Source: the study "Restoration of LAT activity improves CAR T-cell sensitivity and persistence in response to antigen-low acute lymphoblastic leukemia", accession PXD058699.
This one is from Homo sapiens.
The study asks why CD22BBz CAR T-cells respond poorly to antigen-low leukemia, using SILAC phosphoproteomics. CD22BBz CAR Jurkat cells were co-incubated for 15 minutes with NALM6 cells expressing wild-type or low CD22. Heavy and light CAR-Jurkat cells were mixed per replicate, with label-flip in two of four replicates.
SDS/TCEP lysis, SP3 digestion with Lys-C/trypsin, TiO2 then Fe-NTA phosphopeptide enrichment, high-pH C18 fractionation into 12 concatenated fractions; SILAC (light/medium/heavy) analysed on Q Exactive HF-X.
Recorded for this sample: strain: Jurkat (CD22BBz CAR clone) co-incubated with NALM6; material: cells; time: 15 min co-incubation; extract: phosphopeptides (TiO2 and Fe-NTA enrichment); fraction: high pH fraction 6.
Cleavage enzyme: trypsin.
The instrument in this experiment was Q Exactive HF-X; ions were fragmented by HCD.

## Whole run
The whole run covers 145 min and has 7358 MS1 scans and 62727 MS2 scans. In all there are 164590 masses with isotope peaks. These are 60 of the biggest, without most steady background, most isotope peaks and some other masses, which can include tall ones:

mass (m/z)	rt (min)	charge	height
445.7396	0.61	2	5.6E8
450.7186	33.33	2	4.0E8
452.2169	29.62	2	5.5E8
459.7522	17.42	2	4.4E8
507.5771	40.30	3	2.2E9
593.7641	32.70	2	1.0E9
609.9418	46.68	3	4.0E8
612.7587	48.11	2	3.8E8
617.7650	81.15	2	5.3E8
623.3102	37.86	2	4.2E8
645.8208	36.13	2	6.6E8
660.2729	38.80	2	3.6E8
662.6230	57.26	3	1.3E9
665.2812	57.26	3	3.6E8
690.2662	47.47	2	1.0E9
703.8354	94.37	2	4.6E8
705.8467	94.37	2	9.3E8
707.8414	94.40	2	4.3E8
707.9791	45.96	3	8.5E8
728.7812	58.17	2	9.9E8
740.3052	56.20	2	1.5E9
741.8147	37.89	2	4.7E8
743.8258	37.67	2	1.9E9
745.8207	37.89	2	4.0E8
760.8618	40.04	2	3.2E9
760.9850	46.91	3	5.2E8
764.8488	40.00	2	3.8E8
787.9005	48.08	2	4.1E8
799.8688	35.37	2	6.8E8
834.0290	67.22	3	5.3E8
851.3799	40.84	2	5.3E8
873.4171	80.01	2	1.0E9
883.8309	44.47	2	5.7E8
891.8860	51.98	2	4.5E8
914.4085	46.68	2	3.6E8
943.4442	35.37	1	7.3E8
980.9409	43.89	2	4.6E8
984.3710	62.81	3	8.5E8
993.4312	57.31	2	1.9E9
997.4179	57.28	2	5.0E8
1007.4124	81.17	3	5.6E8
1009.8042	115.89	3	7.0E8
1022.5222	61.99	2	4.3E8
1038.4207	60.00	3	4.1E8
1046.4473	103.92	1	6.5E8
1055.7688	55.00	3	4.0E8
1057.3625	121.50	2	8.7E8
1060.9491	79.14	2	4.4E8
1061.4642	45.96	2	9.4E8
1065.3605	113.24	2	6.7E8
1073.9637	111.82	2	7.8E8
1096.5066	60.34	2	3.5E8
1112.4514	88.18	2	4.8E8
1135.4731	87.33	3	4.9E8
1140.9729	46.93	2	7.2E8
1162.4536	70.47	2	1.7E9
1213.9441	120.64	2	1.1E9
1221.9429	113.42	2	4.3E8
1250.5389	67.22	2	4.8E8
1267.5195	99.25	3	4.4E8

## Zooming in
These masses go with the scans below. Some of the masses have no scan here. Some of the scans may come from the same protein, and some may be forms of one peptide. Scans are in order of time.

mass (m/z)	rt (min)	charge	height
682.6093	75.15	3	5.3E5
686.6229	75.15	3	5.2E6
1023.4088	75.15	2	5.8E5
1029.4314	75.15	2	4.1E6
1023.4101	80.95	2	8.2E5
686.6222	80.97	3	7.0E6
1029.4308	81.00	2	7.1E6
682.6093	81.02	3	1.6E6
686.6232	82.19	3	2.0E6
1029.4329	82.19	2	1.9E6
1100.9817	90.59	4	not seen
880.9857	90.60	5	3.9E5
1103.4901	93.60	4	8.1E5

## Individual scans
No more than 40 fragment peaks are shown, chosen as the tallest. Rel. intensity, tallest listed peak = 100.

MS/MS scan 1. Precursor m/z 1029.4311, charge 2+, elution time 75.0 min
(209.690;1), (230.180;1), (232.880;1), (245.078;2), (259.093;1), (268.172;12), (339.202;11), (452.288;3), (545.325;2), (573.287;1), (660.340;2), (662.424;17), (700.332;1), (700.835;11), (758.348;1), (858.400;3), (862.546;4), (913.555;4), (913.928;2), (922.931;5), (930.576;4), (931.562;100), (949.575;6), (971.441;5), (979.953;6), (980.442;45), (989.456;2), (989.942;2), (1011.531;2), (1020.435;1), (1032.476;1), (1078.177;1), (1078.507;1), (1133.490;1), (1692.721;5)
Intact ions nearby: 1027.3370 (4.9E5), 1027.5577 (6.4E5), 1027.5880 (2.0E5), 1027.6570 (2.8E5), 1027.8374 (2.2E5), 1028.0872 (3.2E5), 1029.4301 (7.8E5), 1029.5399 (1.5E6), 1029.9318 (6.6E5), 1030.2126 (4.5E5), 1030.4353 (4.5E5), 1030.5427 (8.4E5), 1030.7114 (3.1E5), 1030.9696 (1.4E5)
Matches: {"DELSDWS(ph)LAGEDDR(+6)DSR(+6)": "95%"}
Source protein: RNA-binding protein FXR1 (FXR1, P51114)
Matched peaks: y2 268.172, y4 545.325, y5 660.340, y9 1032.476, y10++ 573.287, b2 245.078, y6-NH3 758.348, y12-H3PO4++ 700.835, y15-H3PO4++ 858.400, y16-H3PO4++ 922.931, b15-H3PO4 1692.721, p-H3PO4++ 980.442, p-H2O++ 1020.435

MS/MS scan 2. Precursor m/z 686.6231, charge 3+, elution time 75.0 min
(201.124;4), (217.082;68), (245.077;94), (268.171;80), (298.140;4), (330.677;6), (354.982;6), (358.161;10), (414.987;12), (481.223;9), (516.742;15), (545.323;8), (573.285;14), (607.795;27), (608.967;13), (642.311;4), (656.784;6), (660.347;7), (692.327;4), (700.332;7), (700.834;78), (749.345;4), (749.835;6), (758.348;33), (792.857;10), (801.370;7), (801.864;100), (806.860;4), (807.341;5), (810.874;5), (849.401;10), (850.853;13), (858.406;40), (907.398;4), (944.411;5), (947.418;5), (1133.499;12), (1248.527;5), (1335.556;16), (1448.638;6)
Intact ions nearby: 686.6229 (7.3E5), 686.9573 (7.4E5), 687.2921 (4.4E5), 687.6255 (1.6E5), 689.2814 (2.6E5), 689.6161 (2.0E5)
The same neutral mass as scan 1, at another charge and at about the same time. Recurring here: that scan's b2, y2, y4, y5 and y10++.
Matches: {"DELSDWS(ph)LAGEDDR(+6)DSR(+6)": "99%"}
Source protein: RNA-binding protein FXR1 (FXR1, P51114)
Matched peaks: y2 268.171, y4 545.323, y5 660.347, y5++ 330.677, y8++ 481.223, y9++ 516.742, y10++ 573.285, y11++ 656.784, y13++ 807.341, y14++ 850.853, y15++ 907.398, b2 245.077, b3 358.161, y6-NH3 758.348, y8-NH3 944.411, y11-H3PO4++ 607.795, y12-H3PO4++ 700.834, y14-H3PO4++ 801.864, y15-H3PO4++ 858.406, a2 217.082, int. LS 201.124

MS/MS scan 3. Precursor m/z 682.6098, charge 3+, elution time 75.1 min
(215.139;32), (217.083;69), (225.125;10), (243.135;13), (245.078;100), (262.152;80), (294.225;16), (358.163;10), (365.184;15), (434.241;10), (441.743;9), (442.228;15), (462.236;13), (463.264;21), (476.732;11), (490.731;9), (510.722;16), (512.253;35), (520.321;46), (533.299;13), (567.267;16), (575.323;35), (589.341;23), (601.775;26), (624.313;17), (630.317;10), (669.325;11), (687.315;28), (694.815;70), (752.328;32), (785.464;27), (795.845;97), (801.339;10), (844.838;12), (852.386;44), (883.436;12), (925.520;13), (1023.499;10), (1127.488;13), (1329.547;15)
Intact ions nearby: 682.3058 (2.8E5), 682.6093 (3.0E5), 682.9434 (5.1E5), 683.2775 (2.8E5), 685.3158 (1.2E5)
Relative to scan 2, the neutral mass is about 12.04 Da lighter. Recurring here: scan 2's b2 and b3. Moved by the same mass, divided by the ion's charge: that scan's y9++ to 510.722, y10++ to 567.267, y14++ to 844.838.
Matches: {"DELSDWS(ph)LAGEDDRDSR": "99%"}
Source protein: RNA-binding protein FXR1 (FXR1, P51114)
Matched peaks: y2 262.152, y9++ 510.722, y10++ 567.267, y14++ 844.838, b2 245.078, b3 358.163, y11-H3PO4++ 601.775, y12-H3PO4++ 694.815, y13-H3PO4++ 752.328, y14-H3PO4++ 795.845, y15-H3PO4++ 852.386, a2 217.083, int. EL-CO 215.139, int. EL-H2O 225.125, int. EL 243.135

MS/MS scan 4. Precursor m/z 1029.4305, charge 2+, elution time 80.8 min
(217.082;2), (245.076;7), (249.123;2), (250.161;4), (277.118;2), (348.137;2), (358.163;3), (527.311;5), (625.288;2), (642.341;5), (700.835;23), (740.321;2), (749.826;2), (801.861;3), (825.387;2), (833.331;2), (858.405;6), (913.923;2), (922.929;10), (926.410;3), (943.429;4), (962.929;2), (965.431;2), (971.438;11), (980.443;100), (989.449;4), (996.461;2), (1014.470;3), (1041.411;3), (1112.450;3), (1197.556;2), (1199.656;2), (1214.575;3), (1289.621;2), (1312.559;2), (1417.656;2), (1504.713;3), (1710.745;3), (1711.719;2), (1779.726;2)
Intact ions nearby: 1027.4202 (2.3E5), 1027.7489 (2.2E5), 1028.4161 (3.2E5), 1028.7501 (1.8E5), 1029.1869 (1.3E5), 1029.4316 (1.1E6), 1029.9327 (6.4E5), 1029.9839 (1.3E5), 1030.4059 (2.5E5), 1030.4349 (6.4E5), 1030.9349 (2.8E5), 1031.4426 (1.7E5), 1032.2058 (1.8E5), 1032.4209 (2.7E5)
Matches: {"DELSDWSLAGEDDR(+6)DS(ph)R(+6)": "99%"}
Source protein: RNA-binding protein FXR1 (FXR1, P51114)
Matched peaks: y2 348.137, y4 625.288, y5 740.321, y8 1041.411, y9 1112.450, y11 1312.559, y12++ 749.826, b2 245.076, b3 358.163, b7 833.331, b15 1710.745, y2-H3PO4 250.161, y4-H3PO4 527.311, y5-H3PO4 642.341, y8-H3PO4 943.429, y9-H3PO4 1014.470, y11-H3PO4 1214.575, y12-H3PO4++ 700.835, y14-H3PO4++ 801.861, y15-H3PO4++ 858.405, y16-H3PO4++ 922.929, y16-H2O++ 962.929, b16-H3PO4 1779.726, a2 217.082, p-H3PO4++ 980.443

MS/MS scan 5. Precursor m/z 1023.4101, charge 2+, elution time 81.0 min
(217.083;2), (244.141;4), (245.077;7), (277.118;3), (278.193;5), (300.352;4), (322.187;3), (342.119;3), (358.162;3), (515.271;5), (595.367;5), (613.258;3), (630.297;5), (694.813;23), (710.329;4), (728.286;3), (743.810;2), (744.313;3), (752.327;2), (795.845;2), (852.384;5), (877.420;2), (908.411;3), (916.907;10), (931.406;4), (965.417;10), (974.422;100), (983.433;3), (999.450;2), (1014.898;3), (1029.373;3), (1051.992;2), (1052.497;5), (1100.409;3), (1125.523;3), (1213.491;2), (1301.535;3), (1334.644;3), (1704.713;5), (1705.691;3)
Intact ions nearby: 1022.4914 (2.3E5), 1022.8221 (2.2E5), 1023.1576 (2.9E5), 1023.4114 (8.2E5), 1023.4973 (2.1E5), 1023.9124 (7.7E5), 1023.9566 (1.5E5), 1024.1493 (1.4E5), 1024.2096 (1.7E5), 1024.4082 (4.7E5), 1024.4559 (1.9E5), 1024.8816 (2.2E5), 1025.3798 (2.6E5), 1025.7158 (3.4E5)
Compared with scan 4, this peptide measures about 12.04 Da lighter. The peaks in common include that scan's b2 and b3. Shifted by that mass, divided by the ion's charge: that scan's y4 to 613.258, y5 to 728.286, y8 to 1029.373, y9 to 1100.409, y12++ to 743.810.
Matches: {"DELSDWSLAGEDDRDS(ph)R": "99%"}
Source protein: RNA-binding protein FXR1 (FXR1, P51114)
Matched peaks: y2 342.119, y4 613.258, y5 728.286, y8 1029.373, y9 1100.409, y10 1213.491, y12++ 743.810, b2 245.077, b3 358.162, b15 1704.713, y2-H3PO4 244.141, y4-H3PO4 515.271, y5-H3PO4 630.297, y8-H3PO4 931.406, y12-H3PO4++ 694.813, y13-H3PO4++ 752.327, y14-H3PO4++ 795.845, y15-H3PO4++ 852.384, y16-H3PO4++ 916.907, b9-H2O 999.450, a2 217.083, p-H3PO4++ 974.422, p-NH3++ 1014.898, y12++ iso1 744.313

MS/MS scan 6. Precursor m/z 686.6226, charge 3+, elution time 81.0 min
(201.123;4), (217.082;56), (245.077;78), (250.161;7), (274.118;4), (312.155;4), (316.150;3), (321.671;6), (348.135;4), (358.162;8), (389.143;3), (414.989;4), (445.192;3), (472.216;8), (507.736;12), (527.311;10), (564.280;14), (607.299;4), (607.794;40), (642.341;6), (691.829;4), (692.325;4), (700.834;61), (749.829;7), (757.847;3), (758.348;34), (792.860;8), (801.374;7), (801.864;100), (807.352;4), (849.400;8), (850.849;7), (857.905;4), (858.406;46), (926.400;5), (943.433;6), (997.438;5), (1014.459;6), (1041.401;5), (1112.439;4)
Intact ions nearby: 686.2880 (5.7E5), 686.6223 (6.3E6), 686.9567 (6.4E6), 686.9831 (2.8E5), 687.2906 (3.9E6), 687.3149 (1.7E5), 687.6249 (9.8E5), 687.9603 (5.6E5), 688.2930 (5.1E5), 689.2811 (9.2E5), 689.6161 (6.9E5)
The same neutral mass as scan 4, in a different charge state and at about the same time. Shared peaks include scan 4's b2, b3, y2, y8, y9 and y12++.
Matches: {"DELSDWSLAGEDDR(+6)DS(ph)R(+6)": "99%"}
Source protein: RNA-binding protein FXR1 (FXR1, P51114)
Matched peaks: y2 348.135, y8 1041.401, y9 1112.439, y12++ 749.829, y14++ 850.849, b2 245.077, b3 358.162, b4 445.192, y2-H3PO4 250.161, y4-H3PO4 527.311, y5-H3PO4 642.341, y5-H3PO4++ 321.671, y8-H3PO4 943.433, y8-H3PO4++ 472.216, y9-H3PO4 1014.459, y9-H3PO4++ 507.736, y10-H3PO4++ 564.280, y11-H3PO4++ 607.794, y12-H3PO4++ 700.834, y13-H3PO4++ 758.348, y14-H3PO4++ 801.864, y15-H3PO4++ 858.406, a2 217.082, int. LS 201.123, int. WS 274.118, int. LSD 316.150, int. SDW 389.143

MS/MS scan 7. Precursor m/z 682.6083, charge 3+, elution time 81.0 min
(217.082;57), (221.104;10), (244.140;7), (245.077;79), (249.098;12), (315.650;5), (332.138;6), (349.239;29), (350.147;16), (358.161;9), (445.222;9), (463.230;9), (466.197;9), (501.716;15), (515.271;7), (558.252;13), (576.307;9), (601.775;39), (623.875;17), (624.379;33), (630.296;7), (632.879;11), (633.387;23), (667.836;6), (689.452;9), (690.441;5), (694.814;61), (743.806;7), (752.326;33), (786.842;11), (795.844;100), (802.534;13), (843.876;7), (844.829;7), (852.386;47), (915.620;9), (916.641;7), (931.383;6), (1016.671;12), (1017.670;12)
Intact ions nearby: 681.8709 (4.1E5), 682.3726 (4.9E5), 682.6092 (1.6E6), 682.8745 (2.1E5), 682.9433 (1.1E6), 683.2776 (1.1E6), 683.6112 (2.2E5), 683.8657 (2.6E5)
The same neutral mass as scan 5, at another charge and at about the same time. Recurring here: that scan's b2, b3 and y12++.
Matches: {"DELSDWSLAGEDDRDS(ph)R": "99%"}
Source protein: RNA-binding protein FXR1 (FXR1, P51114)
Matched peaks: y12++ 743.806, y14++ 844.829, b2 245.077, b3 358.161, y2-H3PO4 244.140, y4-H3PO4 515.271, y5-H3PO4 630.296, y5-H3PO4++ 315.650, y8-H3PO4 931.383, y8-H3PO4++ 466.197, y9-H3PO4++ 501.716, y10-H3PO4++ 558.252, y11-H3PO4++ 601.775, y12-H3PO4++ 694.814, y13-H3PO4++ 752.326, y14-H3PO4++ 795.844, y15-H3PO4++ 852.386, a2 217.082

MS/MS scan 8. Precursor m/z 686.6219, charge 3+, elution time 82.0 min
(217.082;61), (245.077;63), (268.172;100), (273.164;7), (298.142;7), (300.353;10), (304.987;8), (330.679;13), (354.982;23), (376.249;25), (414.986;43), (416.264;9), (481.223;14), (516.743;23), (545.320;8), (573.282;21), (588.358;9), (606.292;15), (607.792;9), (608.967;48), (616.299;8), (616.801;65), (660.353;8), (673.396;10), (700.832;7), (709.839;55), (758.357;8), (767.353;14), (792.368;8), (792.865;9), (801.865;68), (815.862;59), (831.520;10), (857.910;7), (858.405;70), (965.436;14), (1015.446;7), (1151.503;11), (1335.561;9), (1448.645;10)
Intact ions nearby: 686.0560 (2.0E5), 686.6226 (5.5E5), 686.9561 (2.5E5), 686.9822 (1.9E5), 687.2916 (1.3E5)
Same precursor as scan 2, but 7 min later. A modification may sit on another residue here, which would move the fragments between the two sites. Shared peaks include scan 2's b2, y2, y4, y5, y5++, y8++, y9++ and y10++.
Matches: {"DELS(ph)DWSLAGEDDR(+6)DSR(+6)": "99%"}
Source protein: RNA-binding protein FXR1 (FXR1, P51114)
Matched peaks: y2 268.172, y4 545.320, y4++ 273.164, y5 660.353, y5++ 330.679, y8++ 481.223, y9++ 516.743, y10++ 573.282, y11++ 616.801, y12++ 709.839, y13++ 767.353, b2 245.077, y9-NH3 1015.446, y11-H2O++ 607.792, y12-H2O++ 700.832, y14-H3PO4++ 801.865, y15-H3PO4++ 858.405, a2 217.082

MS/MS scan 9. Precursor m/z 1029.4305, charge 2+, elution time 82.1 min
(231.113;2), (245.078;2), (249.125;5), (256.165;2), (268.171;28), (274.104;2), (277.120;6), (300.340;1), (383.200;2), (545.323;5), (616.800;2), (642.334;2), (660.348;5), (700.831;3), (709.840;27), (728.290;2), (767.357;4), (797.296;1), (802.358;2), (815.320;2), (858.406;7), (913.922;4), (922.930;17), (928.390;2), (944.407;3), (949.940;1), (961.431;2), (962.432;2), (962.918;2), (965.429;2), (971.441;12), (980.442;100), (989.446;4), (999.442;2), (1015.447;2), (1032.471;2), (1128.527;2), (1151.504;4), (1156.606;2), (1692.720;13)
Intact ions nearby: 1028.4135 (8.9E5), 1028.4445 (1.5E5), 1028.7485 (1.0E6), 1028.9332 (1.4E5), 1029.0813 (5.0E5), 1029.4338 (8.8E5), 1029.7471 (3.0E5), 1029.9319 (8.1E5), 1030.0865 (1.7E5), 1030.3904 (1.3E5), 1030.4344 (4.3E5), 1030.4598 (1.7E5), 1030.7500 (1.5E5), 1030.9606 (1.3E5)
The same neutral mass as scan 2, in a different charge state, but 7 min later. A modification may sit on another residue here, which would move the fragments between the two sites. Shared peaks include scan 2's b2, y2, y4 and y5.
Matches: {"DELS(ph)DWSLAGEDDR(+6)DSR(+6)": "99%"}
Source protein: RNA-binding protein FXR1 (FXR1, P51114)
Matched peaks: y2 268.171, y3 383.200, y4 545.323, y5 660.348, y8 961.431, y9 1032.471, y11++ 616.800, y12++ 709.840, y13++ 767.357, b2 245.078, y5-H2O 642.334, y8-NH3 944.407, y9-NH3 1015.447, y10-NH3 1128.527, y12-H2O++ 700.831, y15-H3PO4++ 858.406, y16-H3PO4++ 922.930, y16-H2O++ 962.918, b6-H3PO4 728.290, b7-H3PO4 815.320, b9-H3PO4 999.442, b15-H3PO4 1692.720, p-H3PO4++ 980.442, y8 iso1 962.432

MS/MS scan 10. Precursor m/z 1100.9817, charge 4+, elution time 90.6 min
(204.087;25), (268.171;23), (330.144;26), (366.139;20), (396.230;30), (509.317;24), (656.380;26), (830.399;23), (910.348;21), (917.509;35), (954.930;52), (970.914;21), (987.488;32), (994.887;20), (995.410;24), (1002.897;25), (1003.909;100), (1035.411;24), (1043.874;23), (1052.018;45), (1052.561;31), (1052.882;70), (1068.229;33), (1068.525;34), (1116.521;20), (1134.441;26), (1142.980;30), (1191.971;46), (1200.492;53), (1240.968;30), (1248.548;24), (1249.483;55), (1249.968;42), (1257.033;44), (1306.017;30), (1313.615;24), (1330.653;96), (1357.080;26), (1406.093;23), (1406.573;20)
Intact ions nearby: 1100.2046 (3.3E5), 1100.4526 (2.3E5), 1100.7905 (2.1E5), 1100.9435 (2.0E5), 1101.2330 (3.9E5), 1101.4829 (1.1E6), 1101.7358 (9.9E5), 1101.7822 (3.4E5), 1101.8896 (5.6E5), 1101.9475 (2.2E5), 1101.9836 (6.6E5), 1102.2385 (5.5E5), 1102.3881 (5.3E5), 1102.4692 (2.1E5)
Matches: {"SSISSVLKDPDSNPYSLLDNTESDQTADTDASESHHS(ph)TNR": "30%", "SSISSVLKDPDSNPYSLLDNTESDQTADTDASES(ph)HHSTNR": "20%", "SSISSVLKDPDSNPYSLLDNTESDQTADTDASESHHST(ph)NR": "15%", "SSISSVLKDPDSNPYSLLDNTESDQTADTDAS(ph)ESHHSTNR": "10%"}
Source protein: RNA-binding protein FXR1 (FXR1, P51114), if the peptide is right
Matched peaks under the best match: y9 1134.441, y21++ 1191.971, y22++ 1249.483, y23++ 1306.017, y25++ 1406.093, y32+++ 1200.492, b9 917.509, b13 1330.653, y16-NH3++ 910.348, y18-H3PO4++ 970.914, y19-H3PO4++ 1035.411, y21-H3PO4++ 1142.980, y22-NH3++ 1240.968, y23-H3PO4++ 1257.033, y25-H3PO4++ 1357.080, b7-H2O 656.380, b13-NH3 1313.615, b16-H2O++ 830.399

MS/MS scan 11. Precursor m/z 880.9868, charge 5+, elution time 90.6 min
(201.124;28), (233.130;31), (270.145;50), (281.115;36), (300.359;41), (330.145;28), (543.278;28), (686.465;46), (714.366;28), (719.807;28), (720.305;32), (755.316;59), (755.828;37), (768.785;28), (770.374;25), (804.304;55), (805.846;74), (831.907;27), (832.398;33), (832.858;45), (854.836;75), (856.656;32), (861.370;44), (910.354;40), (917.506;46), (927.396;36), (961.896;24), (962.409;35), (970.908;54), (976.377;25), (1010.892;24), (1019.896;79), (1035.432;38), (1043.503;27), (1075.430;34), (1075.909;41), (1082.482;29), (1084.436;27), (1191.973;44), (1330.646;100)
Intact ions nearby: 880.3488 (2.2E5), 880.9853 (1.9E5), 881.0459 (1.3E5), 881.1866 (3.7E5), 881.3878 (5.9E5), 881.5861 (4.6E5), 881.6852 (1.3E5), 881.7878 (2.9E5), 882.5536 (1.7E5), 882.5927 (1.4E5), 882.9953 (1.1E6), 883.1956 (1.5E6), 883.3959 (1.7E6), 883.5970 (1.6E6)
Matches: {"SSISSVLKDPDSNPYSLLDNTESDQTADTDASESHHS(ph)TNR": "20%", "SSISSVLKDPDSNPYSLLDNTESDQTADT(ph)DASESHHSTNR": "20%", "SSISSVLKDPDSNPYSLLDNTESDQTADTDASES(ph)HHSTNR": "20%", "SSISSVLKDPDSNPYSLLDNTESDQTADTDAS(ph)ESHHSTNR": "20%"}
Source protein: RNA-binding protein FXR1 (FXR1, P51114), if the peptide is right
Matched peaks under the best match: y13++ 768.785, y14++ 804.304, y15++ 854.836, y17++ 976.377, y18++ 1019.896, y19++ 1084.436, y21++ 1191.973, b9 917.506, b13 1330.646, b14++ 714.366, y13-H3PO4++ 719.807, y14-H3PO4++ 755.316, y15-H3PO4++ 805.846, y16-NH3++ 910.354, y17-H3PO4++ 927.396, y18-H3PO4++ 970.908, y18-H2O++ 1010.892, y19-H3PO4++ 1035.432, y19-H2O++ 1075.430, y19-NH3++ 1075.909, b3-H2O 270.145, b6-H2O 543.278, int. SI 201.124, y13-H3PO4++ iso1 720.305

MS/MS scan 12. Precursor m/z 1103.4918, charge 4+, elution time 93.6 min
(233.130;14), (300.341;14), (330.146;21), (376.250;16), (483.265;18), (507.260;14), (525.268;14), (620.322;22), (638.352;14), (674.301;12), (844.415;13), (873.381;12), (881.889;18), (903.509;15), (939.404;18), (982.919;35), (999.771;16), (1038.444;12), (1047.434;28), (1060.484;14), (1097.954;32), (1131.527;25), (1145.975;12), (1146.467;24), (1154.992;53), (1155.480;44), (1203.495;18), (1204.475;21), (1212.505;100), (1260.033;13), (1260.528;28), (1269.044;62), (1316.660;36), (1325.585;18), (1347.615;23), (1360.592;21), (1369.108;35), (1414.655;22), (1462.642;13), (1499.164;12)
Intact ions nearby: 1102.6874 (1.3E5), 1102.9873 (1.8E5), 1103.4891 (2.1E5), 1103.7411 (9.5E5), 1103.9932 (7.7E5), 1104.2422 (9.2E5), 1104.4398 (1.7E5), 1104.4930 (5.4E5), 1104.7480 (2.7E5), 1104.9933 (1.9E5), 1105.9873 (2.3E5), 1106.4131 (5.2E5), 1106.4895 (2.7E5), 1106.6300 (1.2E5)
Matches: {"SSIS(ph)SVLK(+4)DPDSNPYSLLDNTESDQTADTDASESHHSTNR(+6)": "25%", "SSISS(ph)VLK(+4)DPDSNPYSLLDNTESDQTADTDASESHHSTNR(+6)": "25%", "SS(ph)ISSVLK(+4)DPDSNPYSLLDNTESDQTADTDASESHHSTNR(+6)": "20%", "S(ph)SISSVLK(+4)DPDSNPYSLLDNTESDQTADTDASESHHSTNR(+6)": "10%"}
Source protein: RNA-binding protein FXR1 (FXR1, P51114)
Matched peaks under the best match: y4 483.265, y5 620.322, y7 844.415, y9 1060.484, y10 1131.527, y12 1347.615, y12++ 674.301, y13 1462.642, y16++ 881.889, y17++ 939.404, y18++ 982.919, y19++ 1047.434, y20++ 1097.954, y21++ 1154.992, y22++ 1212.505, y23++ 1269.044, y24++ 1325.585, y25++ 1369.108, y27++ 1499.164, y27+++ 999.771, b13 1414.655, y4-H2O++ 233.130, y16-NH3++ 873.381, y19-H2O++ 1038.444, y21-H2O++ 1145.975, y21-NH3++ 1146.467, y22-H2O++ 1203.495, y23-H2O++ 1260.033, y23-NH3++ 1260.528, y25-NH3++ 1360.592, b9-H3PO4 903.509, b13-H3PO4 1316.660

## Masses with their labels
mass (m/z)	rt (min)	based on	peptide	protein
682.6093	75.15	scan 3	DELSDWS(ph)LAGEDDRDSR	FXR1
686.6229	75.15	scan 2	DELSDWS(ph)LAGEDDR(+6)DSR(+6)	FXR1
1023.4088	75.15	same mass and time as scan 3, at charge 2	DELSDWS(ph)LAGEDDRDSR	FXR1
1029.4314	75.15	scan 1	DELSDWS(ph)LAGEDDR(+6)DSR(+6)	FXR1
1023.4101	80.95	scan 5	DELSDWSLAGEDDRDS(ph)R	FXR1
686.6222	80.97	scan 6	DELSDWSLAGEDDR(+6)DS(ph)R(+6)	FXR1
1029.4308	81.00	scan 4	DELSDWSLAGEDDR(+6)DS(ph)R(+6)	FXR1
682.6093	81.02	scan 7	DELSDWSLAGEDDRDS(ph)R	FXR1
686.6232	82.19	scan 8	DELS(ph)DWSLAGEDDR(+6)DSR(+6)	FXR1
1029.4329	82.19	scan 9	DELS(ph)DWSLAGEDDR(+6)DSR(+6)	FXR1
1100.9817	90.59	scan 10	SSISSVLKDPDSNPYSLLDNTESDQTADTDASESHHS(ph)TNR (only a guess)	FXR1, if the peptide is right
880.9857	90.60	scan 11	SSISSVLKDPDSNPYSLLDNTESDQTADTDASESHHS(ph)TNR (only a guess)	FXR1, if the peptide is right
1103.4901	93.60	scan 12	SSIS(ph)SVLK(+4)DPDSNPYSLLDNTESDQTADTDASESHHSTNR(+6) (site uncertain)	FXR1

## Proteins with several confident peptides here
- Scans 1, 2, 3, 4, 5, 6, 7, 8, 9 and 12: 2 peptides of RNA-binding protein FXR1 (FXR1, P51114). These scans cover residues 417-433 and 463-502 of its 621 residues. Scans 10 and 11 may belong here too.